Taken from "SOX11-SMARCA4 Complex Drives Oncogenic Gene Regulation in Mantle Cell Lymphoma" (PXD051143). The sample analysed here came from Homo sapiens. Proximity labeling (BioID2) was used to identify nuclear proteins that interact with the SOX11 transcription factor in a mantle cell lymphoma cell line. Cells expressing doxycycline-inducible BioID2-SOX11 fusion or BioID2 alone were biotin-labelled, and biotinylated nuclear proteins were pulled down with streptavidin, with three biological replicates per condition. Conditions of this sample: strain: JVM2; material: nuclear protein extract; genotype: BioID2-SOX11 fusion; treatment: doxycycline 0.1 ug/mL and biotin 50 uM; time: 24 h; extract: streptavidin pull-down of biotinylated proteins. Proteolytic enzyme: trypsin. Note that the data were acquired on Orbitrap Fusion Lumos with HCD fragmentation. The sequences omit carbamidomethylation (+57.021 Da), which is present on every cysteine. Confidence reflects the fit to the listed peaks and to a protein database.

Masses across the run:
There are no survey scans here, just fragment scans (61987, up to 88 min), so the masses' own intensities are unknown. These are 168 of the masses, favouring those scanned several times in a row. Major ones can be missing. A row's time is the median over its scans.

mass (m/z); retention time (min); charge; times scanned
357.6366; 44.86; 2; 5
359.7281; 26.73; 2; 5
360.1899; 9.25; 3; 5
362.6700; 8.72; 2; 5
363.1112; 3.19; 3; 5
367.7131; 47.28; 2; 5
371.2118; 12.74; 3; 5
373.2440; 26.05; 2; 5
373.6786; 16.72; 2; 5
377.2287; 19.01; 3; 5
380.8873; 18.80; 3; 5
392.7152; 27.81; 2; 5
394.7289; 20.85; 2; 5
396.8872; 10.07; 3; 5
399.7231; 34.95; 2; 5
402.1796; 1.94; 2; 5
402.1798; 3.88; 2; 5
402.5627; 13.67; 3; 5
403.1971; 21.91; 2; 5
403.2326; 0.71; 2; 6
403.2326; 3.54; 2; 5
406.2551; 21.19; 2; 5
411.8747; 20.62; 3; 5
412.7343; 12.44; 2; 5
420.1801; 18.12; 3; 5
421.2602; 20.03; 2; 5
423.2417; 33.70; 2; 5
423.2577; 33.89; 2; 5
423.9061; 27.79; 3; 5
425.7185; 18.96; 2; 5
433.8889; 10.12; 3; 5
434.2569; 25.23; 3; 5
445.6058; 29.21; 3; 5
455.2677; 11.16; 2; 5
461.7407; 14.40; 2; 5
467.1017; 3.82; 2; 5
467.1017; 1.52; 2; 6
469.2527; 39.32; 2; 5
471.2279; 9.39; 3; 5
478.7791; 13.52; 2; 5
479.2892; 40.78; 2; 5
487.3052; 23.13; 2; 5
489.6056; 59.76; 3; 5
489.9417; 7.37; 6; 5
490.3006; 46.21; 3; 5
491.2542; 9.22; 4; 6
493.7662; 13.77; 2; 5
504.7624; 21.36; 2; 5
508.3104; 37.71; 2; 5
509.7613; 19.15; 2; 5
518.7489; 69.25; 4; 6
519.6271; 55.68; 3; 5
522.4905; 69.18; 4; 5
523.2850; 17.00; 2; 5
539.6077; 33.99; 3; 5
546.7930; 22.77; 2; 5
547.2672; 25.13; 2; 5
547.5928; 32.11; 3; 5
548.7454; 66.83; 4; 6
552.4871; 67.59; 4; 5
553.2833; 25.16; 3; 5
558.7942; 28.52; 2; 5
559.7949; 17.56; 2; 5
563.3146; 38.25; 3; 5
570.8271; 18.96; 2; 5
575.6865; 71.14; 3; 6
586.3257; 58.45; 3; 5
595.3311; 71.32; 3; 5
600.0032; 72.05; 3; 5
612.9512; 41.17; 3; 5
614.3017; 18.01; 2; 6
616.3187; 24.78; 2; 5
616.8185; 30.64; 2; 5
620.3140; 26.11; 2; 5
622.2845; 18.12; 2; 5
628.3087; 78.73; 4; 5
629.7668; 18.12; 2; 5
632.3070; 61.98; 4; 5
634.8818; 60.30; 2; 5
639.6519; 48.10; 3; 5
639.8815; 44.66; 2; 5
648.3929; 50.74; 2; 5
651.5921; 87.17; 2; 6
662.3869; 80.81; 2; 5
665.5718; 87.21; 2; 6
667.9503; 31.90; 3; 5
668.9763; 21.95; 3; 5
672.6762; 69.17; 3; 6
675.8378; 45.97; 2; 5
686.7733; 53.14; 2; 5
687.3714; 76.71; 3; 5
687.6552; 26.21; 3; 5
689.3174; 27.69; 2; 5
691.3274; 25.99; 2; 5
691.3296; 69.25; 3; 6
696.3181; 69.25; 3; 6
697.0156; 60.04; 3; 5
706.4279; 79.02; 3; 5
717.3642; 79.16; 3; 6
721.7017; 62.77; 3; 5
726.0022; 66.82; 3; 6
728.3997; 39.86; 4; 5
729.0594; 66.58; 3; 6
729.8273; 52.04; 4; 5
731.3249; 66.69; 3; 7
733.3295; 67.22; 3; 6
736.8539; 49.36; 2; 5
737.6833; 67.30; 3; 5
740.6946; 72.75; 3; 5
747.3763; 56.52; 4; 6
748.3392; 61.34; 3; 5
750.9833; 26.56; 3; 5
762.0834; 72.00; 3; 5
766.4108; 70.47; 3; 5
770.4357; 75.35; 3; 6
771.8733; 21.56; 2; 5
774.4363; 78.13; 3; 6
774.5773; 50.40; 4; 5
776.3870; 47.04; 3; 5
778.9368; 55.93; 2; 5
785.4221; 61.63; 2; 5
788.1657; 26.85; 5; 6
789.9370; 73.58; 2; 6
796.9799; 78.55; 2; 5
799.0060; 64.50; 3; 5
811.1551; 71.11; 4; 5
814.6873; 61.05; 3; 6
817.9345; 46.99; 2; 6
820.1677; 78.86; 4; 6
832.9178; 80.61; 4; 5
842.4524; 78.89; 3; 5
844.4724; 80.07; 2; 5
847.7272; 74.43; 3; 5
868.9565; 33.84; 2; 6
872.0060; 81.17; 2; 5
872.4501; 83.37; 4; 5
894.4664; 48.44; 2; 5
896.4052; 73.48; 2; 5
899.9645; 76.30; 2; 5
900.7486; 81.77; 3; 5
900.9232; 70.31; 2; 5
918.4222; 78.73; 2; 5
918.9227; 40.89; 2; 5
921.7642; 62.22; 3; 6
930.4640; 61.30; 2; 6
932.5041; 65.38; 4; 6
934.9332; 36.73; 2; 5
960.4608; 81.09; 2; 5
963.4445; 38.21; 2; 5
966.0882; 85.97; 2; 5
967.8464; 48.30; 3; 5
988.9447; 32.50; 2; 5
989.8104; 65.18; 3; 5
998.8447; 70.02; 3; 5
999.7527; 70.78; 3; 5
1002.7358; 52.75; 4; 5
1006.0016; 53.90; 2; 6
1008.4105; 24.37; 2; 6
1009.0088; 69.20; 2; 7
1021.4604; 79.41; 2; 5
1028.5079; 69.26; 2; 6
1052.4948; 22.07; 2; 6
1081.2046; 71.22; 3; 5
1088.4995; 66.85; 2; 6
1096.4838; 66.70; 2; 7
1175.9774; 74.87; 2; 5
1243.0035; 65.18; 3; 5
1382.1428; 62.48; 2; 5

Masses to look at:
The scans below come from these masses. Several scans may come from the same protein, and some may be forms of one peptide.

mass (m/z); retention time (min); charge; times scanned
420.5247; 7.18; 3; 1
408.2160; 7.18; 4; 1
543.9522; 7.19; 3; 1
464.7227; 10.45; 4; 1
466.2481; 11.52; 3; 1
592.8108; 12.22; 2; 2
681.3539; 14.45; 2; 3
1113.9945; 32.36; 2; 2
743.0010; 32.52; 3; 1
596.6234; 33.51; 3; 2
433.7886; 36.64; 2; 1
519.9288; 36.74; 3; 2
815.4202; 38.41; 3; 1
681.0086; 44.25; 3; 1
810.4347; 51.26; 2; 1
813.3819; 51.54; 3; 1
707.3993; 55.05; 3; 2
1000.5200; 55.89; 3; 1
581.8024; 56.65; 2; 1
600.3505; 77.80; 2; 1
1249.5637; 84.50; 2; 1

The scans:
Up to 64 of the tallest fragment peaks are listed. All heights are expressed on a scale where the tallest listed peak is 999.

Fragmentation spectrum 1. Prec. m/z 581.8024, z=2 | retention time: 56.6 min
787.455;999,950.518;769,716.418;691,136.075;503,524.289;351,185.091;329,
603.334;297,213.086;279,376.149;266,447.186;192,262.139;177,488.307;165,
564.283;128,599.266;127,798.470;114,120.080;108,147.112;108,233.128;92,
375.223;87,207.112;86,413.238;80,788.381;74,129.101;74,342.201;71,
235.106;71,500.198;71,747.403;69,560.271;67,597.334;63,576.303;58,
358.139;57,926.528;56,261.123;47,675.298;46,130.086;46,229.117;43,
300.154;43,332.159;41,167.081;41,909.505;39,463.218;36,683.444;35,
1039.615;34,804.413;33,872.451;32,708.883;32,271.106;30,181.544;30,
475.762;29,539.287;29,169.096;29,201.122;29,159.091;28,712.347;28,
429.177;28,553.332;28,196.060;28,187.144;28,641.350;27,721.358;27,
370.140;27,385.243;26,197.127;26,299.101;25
Ions assigned: 147.112 y1 +K; 262.139 y2 +D; 375.223 y3 +I; 488.307 y4 +L; 603.334 y5 +D; 716.418 y6 +L; 787.455 y7 +A; 950.518 y8 +Y; 475.762 y8²⁺; 524.289 y9²⁺ +P; 213.086 b2 +DP; 376.149 b3 +Y; 447.186 b4 +A; 560.271 b5 +L; 675.298 b6 +D; 788.381 b7 +L; 129.101 y1-H2O; 130.086 y1-NH3; 358.139 b3-H2O; 429.177 b4-H2O; 185.091 a2; 201.122 int LD-CO; 207.112 int YA-CO; 229.117 int LD; 233.128 int PY-CO; 235.106 int YA; 261.123 int PY; 300.154 int ALD; 332.159 int PYA; 342.201 int LDL; 413.238 int ALDL; 463.218 int YALD; 136.075 Imm-Y
Possible sequences:
  DPYALDLIDK, confident, 99%
From: Cyclin-dependent kinase 9 (CDK9, P50750)

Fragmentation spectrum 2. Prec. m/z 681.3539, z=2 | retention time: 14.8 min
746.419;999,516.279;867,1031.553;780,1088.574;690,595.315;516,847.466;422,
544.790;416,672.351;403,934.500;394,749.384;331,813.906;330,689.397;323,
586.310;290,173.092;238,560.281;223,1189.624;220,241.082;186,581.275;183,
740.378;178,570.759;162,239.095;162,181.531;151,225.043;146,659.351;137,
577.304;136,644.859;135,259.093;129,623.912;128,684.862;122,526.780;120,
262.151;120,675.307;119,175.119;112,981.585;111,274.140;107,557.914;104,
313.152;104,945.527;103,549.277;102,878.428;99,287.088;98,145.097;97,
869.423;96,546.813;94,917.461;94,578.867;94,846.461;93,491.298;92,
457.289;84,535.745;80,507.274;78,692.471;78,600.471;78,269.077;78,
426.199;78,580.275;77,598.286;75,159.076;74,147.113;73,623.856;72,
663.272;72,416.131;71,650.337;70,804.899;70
Ions assigned: 175.119 y1 +R; 262.151 y2 +S; 689.397 y7; 746.419 y8 +G; 847.466 y9 +T; 934.500 y10 +S; 1031.553 y11 +P; 516.279 y11²⁺; 1088.574 y12 +G; 544.790 y12²⁺; 1189.624 y13 +T; 595.315 y13²⁺; 173.092 b2 +TA; 274.140 b3 +T; 507.274 y11-H2O²⁺; 586.310 y13-H2O²⁺; 313.152 b4-H2O; 598.286 b7-H2O; 145.097 a2; 672.351 prec-H2O²⁺; 159.076 int TG
Possible sequences:
  TATGPSTGGGTVISR, confident, 99%
From: Zinc finger protein 687 (ZNF687, Q8N1G0)

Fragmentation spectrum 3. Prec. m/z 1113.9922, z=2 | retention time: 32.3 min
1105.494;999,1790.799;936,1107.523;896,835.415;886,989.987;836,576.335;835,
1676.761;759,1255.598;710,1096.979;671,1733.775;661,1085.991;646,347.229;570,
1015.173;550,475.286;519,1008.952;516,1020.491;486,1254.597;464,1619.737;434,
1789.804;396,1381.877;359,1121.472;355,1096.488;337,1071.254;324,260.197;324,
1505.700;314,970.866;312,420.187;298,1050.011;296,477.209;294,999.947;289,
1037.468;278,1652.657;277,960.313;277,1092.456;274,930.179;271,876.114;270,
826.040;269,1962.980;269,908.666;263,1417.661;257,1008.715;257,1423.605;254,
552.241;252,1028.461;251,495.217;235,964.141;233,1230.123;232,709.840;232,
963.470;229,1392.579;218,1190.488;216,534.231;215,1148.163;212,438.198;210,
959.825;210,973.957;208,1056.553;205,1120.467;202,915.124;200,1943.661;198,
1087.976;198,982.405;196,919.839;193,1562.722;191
Ions assigned: 260.197 y2 +LK; 347.229 y3 +S; 475.286 y5 +GA; 576.335 y6 +T; 835.415 y9 +GSD; 963.470 y10 +Q; 1020.491 y11 +G; 1107.523 y12 +S; 1254.597 y13 +F; 1417.661 y14 +Y; 1789.804 y20; 438.198 b5; 495.217 b6 +G; 552.241 b7 +G; 1120.467 b13; 1392.579 b16 +SGQ; 420.187 b5-H2O; 477.209 b6-H2O; 534.231 b7-H2O; 1105.494 prec-NH3²⁺; 1255.598 y13 isotope
Possible sequences:
  GPGPEGGGGGSYFSGQGSDTGASLK, confident, 99%
From: Transcription factor JunB (JUNB, P17275)

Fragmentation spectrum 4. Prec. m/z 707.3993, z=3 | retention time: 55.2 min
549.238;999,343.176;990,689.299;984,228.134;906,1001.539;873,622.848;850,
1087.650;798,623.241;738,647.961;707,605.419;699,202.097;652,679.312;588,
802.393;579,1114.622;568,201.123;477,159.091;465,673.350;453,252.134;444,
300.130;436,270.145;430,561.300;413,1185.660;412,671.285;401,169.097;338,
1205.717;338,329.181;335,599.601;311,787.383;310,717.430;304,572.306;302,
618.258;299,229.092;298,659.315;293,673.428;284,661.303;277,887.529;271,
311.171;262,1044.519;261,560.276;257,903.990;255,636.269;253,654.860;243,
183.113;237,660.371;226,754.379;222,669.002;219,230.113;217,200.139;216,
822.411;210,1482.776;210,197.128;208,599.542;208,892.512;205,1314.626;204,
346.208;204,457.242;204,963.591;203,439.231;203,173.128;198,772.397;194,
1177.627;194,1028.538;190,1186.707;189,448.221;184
Ions assigned: 346.208 y3 +QAK; 572.306 y5 +PE; 673.350 y6 +T; 802.393 y7 +E; 1044.519 y9 +EI; 1482.776 y13; 903.990 y16²⁺ +PVK; 201.123 b2 +SL; 963.591 b9; 1205.717 b11 +IE; 200.139 y2-H2O; 329.181 y3-NH3; 457.242 y4-H2O; 183.113 b2-H2O; 173.128 a2
Possible sequences:
  SLLPVKPVEIEIETPEQAK, confident, 99%
From: DNA repair protein complementing XP-C cells (XPC, Q01831)

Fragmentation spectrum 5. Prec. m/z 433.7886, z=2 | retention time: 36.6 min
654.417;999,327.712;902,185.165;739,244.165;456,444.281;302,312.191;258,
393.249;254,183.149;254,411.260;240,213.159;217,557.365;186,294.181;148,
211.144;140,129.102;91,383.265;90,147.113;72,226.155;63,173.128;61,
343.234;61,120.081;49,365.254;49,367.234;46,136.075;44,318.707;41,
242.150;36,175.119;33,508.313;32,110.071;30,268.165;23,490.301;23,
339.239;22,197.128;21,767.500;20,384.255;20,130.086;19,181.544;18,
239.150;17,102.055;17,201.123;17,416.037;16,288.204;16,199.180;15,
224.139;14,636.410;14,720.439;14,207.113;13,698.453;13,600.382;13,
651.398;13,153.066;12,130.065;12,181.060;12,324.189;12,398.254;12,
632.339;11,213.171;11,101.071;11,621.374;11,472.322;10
Ions assigned: 147.113 y1 +K; 244.165 y2 +P; 343.234 y3 +V; 444.281 y4 +T; 557.365 y5 +I; 654.417 y6 +P; 327.712 y6²⁺; 767.500 y7 +L; 384.255 y7²⁺; 213.159 b2 +VL; 129.102 y1-H2O; 130.086 y1-NH3; 226.155 y2-H2O; 636.410 y6-H2O; 318.707 y6-H2O²⁺; 185.165 a2; 173.128 int TV-CO; 183.149 int LP-CO; 197.128 int VP; 201.123 int TV; 211.144 int LP; 294.181 int PIT-H2O; 312.191 int PIT; 411.260 int PITV; 508.313 int PITVP
Possible sequences:
  VLPITVPK, confident, 99%
From: Targeting protein for Xklp2 (TPX2, Q9ULW0)

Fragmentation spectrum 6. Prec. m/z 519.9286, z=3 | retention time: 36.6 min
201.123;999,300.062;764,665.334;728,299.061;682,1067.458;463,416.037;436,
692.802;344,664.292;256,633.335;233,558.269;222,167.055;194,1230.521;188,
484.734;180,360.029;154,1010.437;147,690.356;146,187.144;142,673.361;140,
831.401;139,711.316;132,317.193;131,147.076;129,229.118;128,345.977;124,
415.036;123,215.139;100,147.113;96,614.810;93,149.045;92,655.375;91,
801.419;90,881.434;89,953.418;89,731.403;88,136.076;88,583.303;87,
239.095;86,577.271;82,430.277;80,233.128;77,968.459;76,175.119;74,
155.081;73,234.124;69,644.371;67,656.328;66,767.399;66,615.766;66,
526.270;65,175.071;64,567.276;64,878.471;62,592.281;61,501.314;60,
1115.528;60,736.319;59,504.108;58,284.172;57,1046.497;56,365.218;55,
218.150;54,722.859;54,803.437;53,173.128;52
Ions assigned: 147.113 y1 +K; 284.172 y2 +H; 831.401 y7; 968.459 y8 +H; 484.734 y8²⁺; 1115.528 y9 +F; 558.269 y9²⁺; 614.810 y10²⁺ +L; 665.334 y11²⁺ +T; 229.118 b2 +DI; 767.399 y7-CH4SO; 526.270 y9-CH4SO²⁺; 633.335 y11-CH4SO²⁺; 656.328 y11-H2O²⁺; 201.123 a2
Possible sequences:
  DITLFHAM[Oxidation]DTLHK, confident, 99%
From: Metastasis-associated protein MTA1 (MTA1, Q13330)

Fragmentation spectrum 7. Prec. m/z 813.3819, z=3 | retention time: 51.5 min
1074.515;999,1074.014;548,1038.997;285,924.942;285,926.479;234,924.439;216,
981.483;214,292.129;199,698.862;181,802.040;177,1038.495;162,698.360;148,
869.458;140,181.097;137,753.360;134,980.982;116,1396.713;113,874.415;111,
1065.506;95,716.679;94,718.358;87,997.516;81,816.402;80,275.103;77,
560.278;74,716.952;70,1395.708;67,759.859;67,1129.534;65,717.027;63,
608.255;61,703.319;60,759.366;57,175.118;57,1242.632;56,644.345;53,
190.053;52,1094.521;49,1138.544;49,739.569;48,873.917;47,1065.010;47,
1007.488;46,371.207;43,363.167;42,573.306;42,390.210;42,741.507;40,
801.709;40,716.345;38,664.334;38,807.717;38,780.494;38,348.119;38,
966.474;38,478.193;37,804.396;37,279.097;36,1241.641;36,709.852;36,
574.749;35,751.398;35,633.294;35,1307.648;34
Ions assigned: 175.118 y1 +R; 390.210 y3 +QS; 718.358 y6 +GRD; 574.749 y10²⁺; 703.319 y12²⁺ +KE; 759.859 y13²⁺ +L; 816.402 y14²⁺ +L; 873.917 y15²⁺ +D; 924.439 y16²⁺ +T; 980.982 y17²⁺ +I; 1038.495 y18²⁺ +D; 1074.014 y19²⁺ +A; 716.345 y19³⁺; 292.129 b2 +YQ; 363.167 b3 +A; 478.193 b4 +D; 1065.010 y19-H2O²⁺; 1065.506 y19-NH3²⁺; 1129.534 y20-NH3²⁺; 275.103 b2-NH3; 807.717 prec-NH3³⁺; 716.679 y19³⁺ isotope; 924.942 y16²⁺ isotope; 981.483 y17²⁺ isotope; 1038.997 y18²⁺ isotope; 1074.515 y19²⁺ isotope
Possible sequences:
  YQADITDLLKEGEEDGRDQSR, confident, 99%
From: Metastasis-associated protein MTA1 (MTA1, Q13330)

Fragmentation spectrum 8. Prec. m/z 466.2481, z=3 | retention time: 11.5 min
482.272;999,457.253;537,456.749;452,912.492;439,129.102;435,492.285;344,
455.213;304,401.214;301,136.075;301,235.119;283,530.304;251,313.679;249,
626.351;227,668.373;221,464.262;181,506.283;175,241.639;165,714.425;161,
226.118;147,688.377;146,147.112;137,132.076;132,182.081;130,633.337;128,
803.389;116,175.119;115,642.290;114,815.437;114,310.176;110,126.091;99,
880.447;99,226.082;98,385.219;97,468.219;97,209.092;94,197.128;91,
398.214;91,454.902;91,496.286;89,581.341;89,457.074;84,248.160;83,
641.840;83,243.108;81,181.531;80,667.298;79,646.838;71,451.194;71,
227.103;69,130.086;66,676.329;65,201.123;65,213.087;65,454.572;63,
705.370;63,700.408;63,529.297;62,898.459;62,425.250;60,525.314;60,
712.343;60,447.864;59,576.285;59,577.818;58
Ions assigned: 147.112 y1 +K; 248.160 y2 +T; 385.219 y3 +H; 482.272 y4 +P; 241.639 y4²⁺; 581.341 y5 +V; 668.373 y6 +S; 815.437 y7 +F; 912.492 y8 +P; 456.749 y8²⁺; 577.818 y10²⁺ +NK; 243.108 b2 +NQ; 129.102 y1-H2O; 130.086 y1-NH3; 464.262 y4-H2O; 633.337 y11-NH3²⁺; 226.082 b2-NH3; 468.219 b4-NH3; 712.343 b6-NH3
Possible sequences:
  NQNKPFSVPHTK, confident, 99%
From: Transcriptional adapter 3 (TADA3, O75528)

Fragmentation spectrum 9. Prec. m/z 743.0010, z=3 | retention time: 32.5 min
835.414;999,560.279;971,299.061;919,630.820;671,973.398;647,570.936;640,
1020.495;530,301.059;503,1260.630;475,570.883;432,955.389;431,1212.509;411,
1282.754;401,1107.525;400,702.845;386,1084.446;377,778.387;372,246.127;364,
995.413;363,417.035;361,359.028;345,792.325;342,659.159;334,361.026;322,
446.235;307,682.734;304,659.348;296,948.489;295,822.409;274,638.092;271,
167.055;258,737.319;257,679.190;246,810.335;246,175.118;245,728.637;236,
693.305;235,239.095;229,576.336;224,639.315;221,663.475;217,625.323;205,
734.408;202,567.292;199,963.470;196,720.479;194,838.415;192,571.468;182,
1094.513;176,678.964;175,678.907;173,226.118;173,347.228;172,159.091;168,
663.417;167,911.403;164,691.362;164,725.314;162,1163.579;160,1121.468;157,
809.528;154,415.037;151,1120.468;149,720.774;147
The same neutral mass as scan 3, in a different charge state and at about the same time. Shared peaks include that scan's b13, y3, y6, y9, y10, y11 and y12.
Ions assigned: 347.228 y3 +SLK; 576.336 y6 +TGA; 691.362 y7 +D; 778.387 y8 +S; 835.414 y9 +G; 963.470 y10 +Q; 1020.495 y11 +G; 1107.525 y12 +S; 810.335 b11; 973.398 b12 +Y; 1120.468 b13 +F; 792.325 b11-H2O; 955.389 b12-H2O; 737.319 prec-NH3³⁺; 1121.468 b13 isotope
Possible sequences:
  GPGPEGGGGGSYFSGQGSDTGASLK, fairly confident, 90%
From: Transcription factor JunB (JUNB, P17275)

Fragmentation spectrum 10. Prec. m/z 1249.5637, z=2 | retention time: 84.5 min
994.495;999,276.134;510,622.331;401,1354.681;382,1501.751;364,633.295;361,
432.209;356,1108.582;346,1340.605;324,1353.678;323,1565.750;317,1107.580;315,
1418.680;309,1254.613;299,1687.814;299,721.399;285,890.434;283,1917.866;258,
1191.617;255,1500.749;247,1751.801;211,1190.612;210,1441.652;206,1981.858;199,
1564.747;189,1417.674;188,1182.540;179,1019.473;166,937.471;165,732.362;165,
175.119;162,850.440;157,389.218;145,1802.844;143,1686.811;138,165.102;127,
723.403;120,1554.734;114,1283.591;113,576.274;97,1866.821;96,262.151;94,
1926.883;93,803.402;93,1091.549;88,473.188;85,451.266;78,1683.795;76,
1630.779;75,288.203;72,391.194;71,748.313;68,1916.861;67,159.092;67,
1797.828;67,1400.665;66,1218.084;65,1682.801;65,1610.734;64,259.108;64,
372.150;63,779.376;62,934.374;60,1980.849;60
Ions assigned: 175.119 y1 +R; 288.203 y2 +L; 451.266 y3 +Y; 622.331 y5 +GN; 721.399 y6 +V; 850.440 y7 +E; 937.471 y8 +S; 994.495 y9 +G; 1107.580 y10 +I; 1254.613 y11 +M[Oxidation]; 1417.674 y12 +Y; 1564.747 y13 +F; 1980.849 y17; 276.134 b2 +FQ; 389.218 b3 +L; 748.313 b6 +EDD; 934.374 b8 +GE; 1190.612 y11-CH4SO; 1353.678 y12-CH4SO; 1500.749 y13-CH4SO; 1686.811 y15-CH4SO; 1916.861 y17-CH4SO; 259.108 b2-NH3; 391.194 int NYL; 473.188 int LEDD; 1108.582 y10 isotope; 1191.617 y11-CH4SO isotope; 1354.681 y12-CH4SO isotope; 1418.680 y12 isotope; 1501.751 y13-CH4SO isotope; 1565.750 y13 isotope
Possible sequences:
  FQLEDDGEFYM[Oxidation]IGSEVGNYLR, confident, 99%
From: SWI/SNF-related matrix-associated actin-dependent regulator of chromatin subfamily B member 1 (SMARCB1, Q12824)

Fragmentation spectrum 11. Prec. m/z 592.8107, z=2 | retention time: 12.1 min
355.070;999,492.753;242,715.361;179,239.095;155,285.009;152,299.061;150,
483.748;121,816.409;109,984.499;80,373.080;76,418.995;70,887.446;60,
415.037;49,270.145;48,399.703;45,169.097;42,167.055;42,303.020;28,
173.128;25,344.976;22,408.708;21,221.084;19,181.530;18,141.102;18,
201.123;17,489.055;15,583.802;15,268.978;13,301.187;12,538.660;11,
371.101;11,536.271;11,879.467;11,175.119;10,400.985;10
Ions assigned: 301.187 y3 +GPK; 715.361 y7; 816.409 y8 +T; 408.708 y8²⁺; 887.446 y9 +A; 984.499 y10 +P; 492.753 y10²⁺; 536.271 y11²⁺ +S; 201.123 b2 +LS; 399.703 y8-H2O²⁺; 483.748 y10-H2O²⁺; 173.128 a2; 583.802 prec-H2O²⁺; 270.145 int PAT
Possible sequences:
  LSPATPTSEGPK, confident, 99%
From: Zinc finger protein 687 (ZNF687, Q8N1G0)

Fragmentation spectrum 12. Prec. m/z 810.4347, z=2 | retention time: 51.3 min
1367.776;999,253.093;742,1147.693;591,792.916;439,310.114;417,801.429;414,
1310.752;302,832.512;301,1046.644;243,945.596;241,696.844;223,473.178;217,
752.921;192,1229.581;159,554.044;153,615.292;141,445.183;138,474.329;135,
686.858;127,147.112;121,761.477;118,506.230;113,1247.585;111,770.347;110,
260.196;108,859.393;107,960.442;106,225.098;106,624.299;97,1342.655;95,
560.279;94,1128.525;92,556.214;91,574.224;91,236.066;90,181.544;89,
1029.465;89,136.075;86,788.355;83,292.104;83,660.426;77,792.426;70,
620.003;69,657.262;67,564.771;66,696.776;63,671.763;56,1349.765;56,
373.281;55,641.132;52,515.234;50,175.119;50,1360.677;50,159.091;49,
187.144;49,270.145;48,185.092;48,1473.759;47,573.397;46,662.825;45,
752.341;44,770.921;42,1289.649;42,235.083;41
Ions assigned: 147.112 y1 +K; 260.196 y2 +L; 373.281 y3 +L; 474.329 y4 +T; 573.397 y5 +V; 660.426 y6 +S; 761.477 y7 +T; 832.512 y8 +A; 945.596 y9 +L; 1046.644 y10 +T; 1147.693 y11 +T; 1310.752 y12 +Y; 1367.776 y13 +G; 752.921 y14²⁺ +H; 253.093 b2 +DH; 310.114 b3 +G; 473.178 b4 +Y; 574.224 b5 +T; 788.355 b7 +TL; 859.393 b8 +A; 960.442 b9 +T; 1247.585 b12 +SVT; 624.299 b12²⁺; 1360.677 b13 +L; 1473.759 b14 +L; 1349.765 y13-H2O; 235.083 b2-H2O; 292.104 b3-H2O; 556.214 b5-H2O; 657.262 b6-H2O; 770.347 b7-H2O; 1029.465 b10-H2O; 515.234 b10-H2O²⁺; 1128.525 b11-H2O; 564.771 b11-H2O²⁺; 1229.581 b12-H2O; 615.292 b12-H2O²⁺; 1342.655 b13-H2O; 225.098 a2; 445.183 a4; 801.429 prec-H2O²⁺; 136.075 Imm-Y
Possible sequences:
  DHGYTTLATSVTLLK, confident, 99%
From: SWI/SNF-related matrix-associated actin-dependent regulator of chromatin subfamily B member 1 (SMARCB1, Q12824)

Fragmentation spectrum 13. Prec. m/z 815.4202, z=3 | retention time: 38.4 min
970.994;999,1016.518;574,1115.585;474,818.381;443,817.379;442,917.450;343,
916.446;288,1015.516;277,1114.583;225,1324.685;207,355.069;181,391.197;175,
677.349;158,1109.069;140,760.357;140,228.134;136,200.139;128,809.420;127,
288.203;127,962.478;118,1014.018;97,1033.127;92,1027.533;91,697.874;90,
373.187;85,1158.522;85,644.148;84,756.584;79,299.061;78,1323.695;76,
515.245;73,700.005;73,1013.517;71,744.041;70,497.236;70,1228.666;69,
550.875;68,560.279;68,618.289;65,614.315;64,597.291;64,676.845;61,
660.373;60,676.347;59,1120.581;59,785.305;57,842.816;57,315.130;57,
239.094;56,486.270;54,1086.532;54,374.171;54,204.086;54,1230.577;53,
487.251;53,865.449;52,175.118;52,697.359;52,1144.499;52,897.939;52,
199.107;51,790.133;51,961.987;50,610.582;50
Ions assigned: 660.373 y6; 614.315 y11²⁺; 1324.685 y12 +P; 865.449 y15²⁺ +YNK; 970.994 y17²⁺ +PN; 1027.533 y18²⁺ +I; 1109.069 y19²⁺ +Y; 228.134 b2 +QV; 391.197 b3 +Y; 1120.581 b9; 961.987 y17-H2O²⁺; 962.478 y17-NH3²⁺; 373.187 b3-H2O; 374.171 b3-NH3; 486.270 b4-H2O; 487.251 b4-NH3; 697.359 b6-H2O; 200.139 a2; 809.420 prec-H2O³⁺
Possible sequences:
  QVYIPNYNKPNPN[Deamidated]QISVNNVK, doubtful, 35%
  QVYIPNYNKPN[Deamidated]PNQISVNNVK, doubtful, 25%
  QVYIPNYNKPNPNQ[Deamidated]ISVNNVK, doubtful, 25%
From: Metastasis-associated protein MTA1 (MTA1, Q13330), if the peptide is right

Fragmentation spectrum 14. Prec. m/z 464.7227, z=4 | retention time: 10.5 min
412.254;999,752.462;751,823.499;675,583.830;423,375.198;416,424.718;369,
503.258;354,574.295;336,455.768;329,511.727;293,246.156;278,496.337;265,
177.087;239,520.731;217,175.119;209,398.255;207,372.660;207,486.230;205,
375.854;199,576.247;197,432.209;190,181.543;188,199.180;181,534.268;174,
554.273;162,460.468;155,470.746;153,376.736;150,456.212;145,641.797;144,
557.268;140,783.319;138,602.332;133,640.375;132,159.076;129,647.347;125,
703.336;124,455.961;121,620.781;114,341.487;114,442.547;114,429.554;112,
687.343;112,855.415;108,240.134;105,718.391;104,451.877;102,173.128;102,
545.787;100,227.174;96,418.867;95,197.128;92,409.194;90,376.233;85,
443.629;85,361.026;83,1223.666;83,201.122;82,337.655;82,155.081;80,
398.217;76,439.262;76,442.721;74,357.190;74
Ions assigned: 175.119 y1 +R; 246.156 y2 +A; 375.198 y3 +E; 503.258 y4 +Q; 574.295 y5 +A; 703.336 y6 +E; 409.194 b3 +HRD; 783.319 b6 +MNE; 456.212 b7²⁺ +K; 520.731 b8²⁺ +E; 641.797 b10²⁺ +LE; 451.877 b11³⁺ +A; 357.190 y3-H2O; 486.230 y4-NH3; 557.268 y5-NH3; 511.727 b8-H2O²⁺; 460.468 prec-NH3⁴⁺
Possible sequences:
  HRDMNEKELEAQEAR, confident, 99%
From: RNA polymerase II-associated factor 1 homolog (PAF1, Q8N7H5)

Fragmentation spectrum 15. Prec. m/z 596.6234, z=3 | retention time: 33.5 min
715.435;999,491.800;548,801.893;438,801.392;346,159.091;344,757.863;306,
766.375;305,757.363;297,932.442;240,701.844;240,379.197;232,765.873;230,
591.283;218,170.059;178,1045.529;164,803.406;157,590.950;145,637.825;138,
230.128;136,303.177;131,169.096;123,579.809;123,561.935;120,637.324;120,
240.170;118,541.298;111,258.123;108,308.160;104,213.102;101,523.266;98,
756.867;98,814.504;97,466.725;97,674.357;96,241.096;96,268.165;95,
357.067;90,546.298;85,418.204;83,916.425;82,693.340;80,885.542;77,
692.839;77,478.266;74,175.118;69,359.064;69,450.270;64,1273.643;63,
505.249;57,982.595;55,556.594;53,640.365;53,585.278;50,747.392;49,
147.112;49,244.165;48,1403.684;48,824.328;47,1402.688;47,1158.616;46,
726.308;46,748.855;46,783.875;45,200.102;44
Ions assigned: 175.118 y1 +R; 303.177 y3 +GA; 418.204 y4 +D; 546.298 y5 +K; 674.357 y6 +Q; 803.406 y7 +E; 932.442 y8 +E; 466.725 y8²⁺; 1045.529 y9 +L; 523.266 y9²⁺; 1158.616 y10 +L; 579.809 y10²⁺; 1273.643 y11 +D; 637.324 y11²⁺; 1402.688 y12 +E; 701.844 y12²⁺; 765.873 y13²⁺ +Q; 801.392 y14²⁺ +A; 258.123 b2 +WA; 692.839 y12-H2O²⁺; 756.867 y13-H2O²⁺; 757.363 y13-NH3²⁺; 726.308 b6-NH3; 230.128 a2; 590.950 prec-NH3³⁺; 200.102 int AQ; 159.091 Imm-W; 591.283 prec-NH3³⁺ isotope; 637.825 y11²⁺ isotope; 693.340 y12-H2O²⁺ isotope; 757.863 y13-NH3²⁺ isotope; 766.375 y13²⁺ isotope; 801.893 y14²⁺ isotope; 1403.684 y12 isotope
Possible sequences:
  WAQEDLLEEQKDGAR, confident, 99%
From: Transcriptional adapter 3 (TADA3, O75528)

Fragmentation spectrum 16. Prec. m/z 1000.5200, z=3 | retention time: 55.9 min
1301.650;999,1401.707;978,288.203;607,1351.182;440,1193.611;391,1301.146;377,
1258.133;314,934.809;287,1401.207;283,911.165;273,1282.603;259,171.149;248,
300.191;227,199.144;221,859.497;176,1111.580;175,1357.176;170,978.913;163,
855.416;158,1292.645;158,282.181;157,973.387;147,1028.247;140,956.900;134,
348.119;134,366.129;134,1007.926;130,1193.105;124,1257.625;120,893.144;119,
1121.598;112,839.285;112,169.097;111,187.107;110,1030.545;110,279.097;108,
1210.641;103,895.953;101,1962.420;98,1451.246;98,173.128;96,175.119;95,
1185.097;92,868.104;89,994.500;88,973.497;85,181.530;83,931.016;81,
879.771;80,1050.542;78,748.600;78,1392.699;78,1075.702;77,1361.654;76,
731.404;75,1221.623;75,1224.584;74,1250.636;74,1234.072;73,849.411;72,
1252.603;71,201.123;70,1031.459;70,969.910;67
Ions assigned: 175.119 y1 +R; 288.203 y2 +L; 731.404 y6; 859.497 y7 +K; 1121.598 y9 +FD; 1250.636 y10 +E; 973.497 y16²⁺; 1111.580 y18²⁺ +YL; 1193.105 y19²⁺ +Y; 1257.625 y20²⁺ +E; 1301.146 y21²⁺ +S; 1401.207 y23²⁺ +TV; 199.144 b2 +VV; 300.191 b3 +T; 1210.641 b10; 1361.654 y11-NH3; 1292.645 y21-NH3²⁺; 1392.699 y23-NH3²⁺; 282.181 b3-H2O; 1193.611 b10-NH3; 171.149 a2; 1258.133 y20²⁺ isotope; 1301.650 y21²⁺ isotope
Possible sequences:
  VVTVSEYYLRPVSQQEFDKNTLDLR, confident, 99%
From: G-patch domain and KOW motifs-containing protein (GPKOW, Q92917)

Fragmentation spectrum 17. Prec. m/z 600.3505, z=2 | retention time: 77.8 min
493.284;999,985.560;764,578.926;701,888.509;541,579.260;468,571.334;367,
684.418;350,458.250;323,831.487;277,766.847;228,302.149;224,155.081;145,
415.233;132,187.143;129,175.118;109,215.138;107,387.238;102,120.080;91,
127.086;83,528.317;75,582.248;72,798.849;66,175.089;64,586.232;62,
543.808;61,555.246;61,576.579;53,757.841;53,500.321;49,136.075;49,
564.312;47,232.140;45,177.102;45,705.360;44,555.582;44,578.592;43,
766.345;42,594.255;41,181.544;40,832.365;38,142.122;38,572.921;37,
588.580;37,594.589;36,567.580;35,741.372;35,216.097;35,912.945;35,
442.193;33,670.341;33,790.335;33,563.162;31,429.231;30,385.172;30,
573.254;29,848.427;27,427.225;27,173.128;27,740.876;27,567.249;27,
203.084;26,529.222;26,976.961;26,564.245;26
Ions assigned: 175.118 y1 +R; 458.250 y3 +PW; 571.334 y4 +L; 684.418 y5 +I; 831.487 y6 +F; 888.509 y7 +G; 985.560 y8 +P; 493.284 y8²⁺; 543.808 y9²⁺ +T; 215.138 b2 +IT; 187.143 a2; 127.086 int PG-CO; 155.081 int PG; 302.149 int PGF; 415.233 int PGFI; 528.317 int PGFIL; 120.080 Imm-F
Possible sequences:
  ITPGFILPWR, confident, 99%
From: Histone-lysine N-methyltransferase 2C (KMT2C, Q8NEZ4)

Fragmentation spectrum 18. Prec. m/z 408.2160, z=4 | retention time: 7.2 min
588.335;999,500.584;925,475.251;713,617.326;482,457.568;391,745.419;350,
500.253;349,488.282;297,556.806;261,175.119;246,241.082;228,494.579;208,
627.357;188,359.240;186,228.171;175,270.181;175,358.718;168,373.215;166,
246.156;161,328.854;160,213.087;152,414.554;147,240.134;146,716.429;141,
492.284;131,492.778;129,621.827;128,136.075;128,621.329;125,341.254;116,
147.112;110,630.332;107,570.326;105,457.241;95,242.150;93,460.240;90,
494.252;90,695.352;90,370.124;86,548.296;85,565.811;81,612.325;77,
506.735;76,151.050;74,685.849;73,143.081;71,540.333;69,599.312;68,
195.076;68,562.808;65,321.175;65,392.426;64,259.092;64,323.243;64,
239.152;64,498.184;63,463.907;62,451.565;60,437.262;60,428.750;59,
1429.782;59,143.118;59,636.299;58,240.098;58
Ions assigned: 175.119 y1 +R; 246.156 y2 +A; 359.240 y3 +L; 488.282 y4 +E; 617.326 y5 +E; 745.419 y6 +K; 373.215 y6²⁺; 437.262 y7²⁺ +K; 565.811 y9²⁺ +EQ; 630.332 y10²⁺ +E; 242.150 b2 +LQ; 599.312 y5-H2O; 428.750 y7-NH3²⁺; 492.284 y8-H2O²⁺; 492.778 y8-NH3²⁺; 556.806 y9-H2O²⁺; 621.329 y10-H2O²⁺; 685.849 y11-H2O²⁺; 621.827 y10-H2O²⁺ isotope
Possible sequences:
  LQEEEQKKEELAR, confident, 99%
From: Targeting protein for Xklp2 (TPX2, Q9ULW0)

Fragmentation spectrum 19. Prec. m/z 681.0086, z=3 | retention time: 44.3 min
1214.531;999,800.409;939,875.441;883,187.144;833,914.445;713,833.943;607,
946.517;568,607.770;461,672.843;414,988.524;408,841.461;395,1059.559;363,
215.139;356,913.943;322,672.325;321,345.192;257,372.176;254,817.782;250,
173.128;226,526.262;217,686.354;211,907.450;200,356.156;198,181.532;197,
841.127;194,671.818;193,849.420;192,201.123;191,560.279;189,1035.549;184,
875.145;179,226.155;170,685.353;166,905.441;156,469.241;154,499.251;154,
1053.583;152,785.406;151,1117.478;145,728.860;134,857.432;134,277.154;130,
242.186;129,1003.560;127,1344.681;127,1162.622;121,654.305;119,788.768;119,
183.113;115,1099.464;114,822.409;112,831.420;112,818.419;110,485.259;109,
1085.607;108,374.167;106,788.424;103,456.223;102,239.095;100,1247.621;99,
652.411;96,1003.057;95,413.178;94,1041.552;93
Ions assigned: 1117.478 y9; 1214.531 y10 +P; 607.770 y10²⁺; 671.818 y11²⁺ +K; 849.420 y14²⁺ +ELL; 913.943 y15²⁺ +E; 215.139 b2 +TL; 1099.464 y9-H2O; 187.144 a2; 372.176 int LEE; 485.259 int LEEL
Possible sequences:
  TLEELLKPPEDEAEHYK, fairly confident, 90%
From: Transcriptional adapter 3 (TADA3, O75528)

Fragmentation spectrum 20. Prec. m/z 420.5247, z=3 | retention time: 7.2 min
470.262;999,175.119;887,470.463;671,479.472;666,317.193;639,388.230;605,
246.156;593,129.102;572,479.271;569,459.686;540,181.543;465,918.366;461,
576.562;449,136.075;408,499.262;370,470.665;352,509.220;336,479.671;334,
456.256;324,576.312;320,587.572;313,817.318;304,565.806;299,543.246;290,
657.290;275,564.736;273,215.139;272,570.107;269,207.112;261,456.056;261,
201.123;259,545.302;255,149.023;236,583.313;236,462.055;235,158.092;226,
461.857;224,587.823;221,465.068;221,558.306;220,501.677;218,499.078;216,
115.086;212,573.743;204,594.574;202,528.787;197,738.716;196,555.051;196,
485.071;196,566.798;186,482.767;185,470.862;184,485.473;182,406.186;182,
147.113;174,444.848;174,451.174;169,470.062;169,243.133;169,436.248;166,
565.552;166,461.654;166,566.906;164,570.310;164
Ions assigned: 175.119 y1 +R; 246.156 y2 +A; 406.186 y3 +C; 543.246 y4 +H; 657.290 y5 +N; 817.318 y6 +C; 918.366 y7 +T; 459.686 y7²⁺; 509.220 y8²⁺ +V; 573.743 y9²⁺ +E; 243.133 b2 +IE; 158.092 y1-NH3; 451.174 y7-NH3²⁺; 564.736 y9-H2O²⁺; 215.139 a2
Possible sequences:
  IEVTCNHCAR, confident, 99%
From: Zinc finger protein 687 (ZNF687, Q8N1G0)

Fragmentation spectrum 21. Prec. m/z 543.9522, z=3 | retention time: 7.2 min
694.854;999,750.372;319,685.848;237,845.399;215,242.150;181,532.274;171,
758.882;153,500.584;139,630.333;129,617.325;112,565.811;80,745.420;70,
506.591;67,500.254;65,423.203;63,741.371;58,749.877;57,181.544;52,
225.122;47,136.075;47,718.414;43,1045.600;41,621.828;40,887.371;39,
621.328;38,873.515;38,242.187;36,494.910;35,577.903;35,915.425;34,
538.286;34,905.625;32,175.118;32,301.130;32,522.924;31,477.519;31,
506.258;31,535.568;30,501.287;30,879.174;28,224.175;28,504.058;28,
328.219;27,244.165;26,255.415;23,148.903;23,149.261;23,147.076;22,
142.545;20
The same neutral mass as scan 18, at another charge and at about the same time. The peaks in common include scan 18's b2, y1, y5, y6, y9²⁺ and y10²⁺.
Ions assigned: 175.118 y1 +R; 617.325 y5; 745.420 y6 +K; 873.515 y7 +K; 501.287 y8²⁺ +Q; 565.811 y9²⁺ +E; 630.333 y10²⁺ +E; 694.854 y11²⁺ +E; 758.882 y12²⁺ +Q; 506.258 y12³⁺; 242.150 b2 +LQ; 621.328 y10-H2O²⁺; 685.848 y11-H2O²⁺; 749.877 y12-H2O²⁺; 750.372 y12-NH3²⁺; 225.122 b2-NH3; 621.828 y10-H2O²⁺ isotope
Possible sequences:
  LQEEEQKKEELAR, confident, 99%
From: Targeting protein for Xklp2 (TPX2, Q9ULW0)

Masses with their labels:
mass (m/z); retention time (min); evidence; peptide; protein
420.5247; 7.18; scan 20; IEVTCNHCAR; ZNF687
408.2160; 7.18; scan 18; LQEEEQKKEELAR; TPX2
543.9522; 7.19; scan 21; LQEEEQKKEELAR; TPX2
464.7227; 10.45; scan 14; HRDMNEKELEAQEAR; PAF1
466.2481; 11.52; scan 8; NQNKPFSVPHTK; TADA3
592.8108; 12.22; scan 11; LSPATPTSEGPK; ZNF687
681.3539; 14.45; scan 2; TATGPSTGGGTVISR; ZNF687
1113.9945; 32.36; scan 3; GPGPEGGGGGSYFSGQGSDTGASLK; JUNB
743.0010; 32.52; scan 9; GPGPEGGGGGSYFSGQGSDTGASLK; JUNB
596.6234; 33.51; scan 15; WAQEDLLEEQKDGAR; TADA3
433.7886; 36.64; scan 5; VLPITVPK; TPX2
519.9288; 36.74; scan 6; DITLFHAM[Oxidation]DTLHK; MTA1
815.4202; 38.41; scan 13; QVYIPNYNKPNPN[Deamidated]QISVNNVK (only a guess); MTA1, if the peptide is right
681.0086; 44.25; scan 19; TLEELLKPPEDEAEHYK; TADA3
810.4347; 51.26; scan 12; DHGYTTLATSVTLLK; SMARCB1
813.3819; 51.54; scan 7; YQADITDLLKEGEEDGRDQSR; MTA1
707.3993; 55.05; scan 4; SLLPVKPVEIEIETPEQAK; XPC
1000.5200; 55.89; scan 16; VVTVSEYYLRPVSQQEFDKNTLDLR; GPKOW
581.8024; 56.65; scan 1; DPYALDLIDK; CDK9
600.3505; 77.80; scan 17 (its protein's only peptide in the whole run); ITPGFILPWR; KMT2C (rests on one peptide)
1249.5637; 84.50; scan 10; FQLEDDGEFYM[Oxidation]IGSEVGNYLR; SMARCB1

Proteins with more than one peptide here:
- Scans 2, 11 and 20: 3 peptides of Zinc finger protein 687 (ZNF687, Q8N1G0). These scans cover residues 373-384, 478-492 and 559-568 of its 1237 residues.
- Scans 5, 18 and 21: 2 peptides of Targeting protein for Xklp2 (TPX2, Q9ULW0). These scans cover residues 478-485 and 694-706 of its 747 residues.
- Scans 6 and 7: 2 peptides of Metastasis-associated protein MTA1 (MTA1, Q13330). These scans cover residues 173-193 and 248-260 of its 715 residues. Scan 13 may belong here too.
- Scans 8, 15 and 19: 3 peptides of Transcriptional adapter 3 (TADA3, O75528). These scans cover residues 172-188, 200-214 and 301-312 of its 432 residues.
- Scans 10 and 12: 2 peptides of SWI/SNF-related matrix-associated actin-dependent regulator of chromatin subfamily B member 1 (SMARCB1, Q12824). These scans cover residues 17-37 and 78-92 of its 385 residues.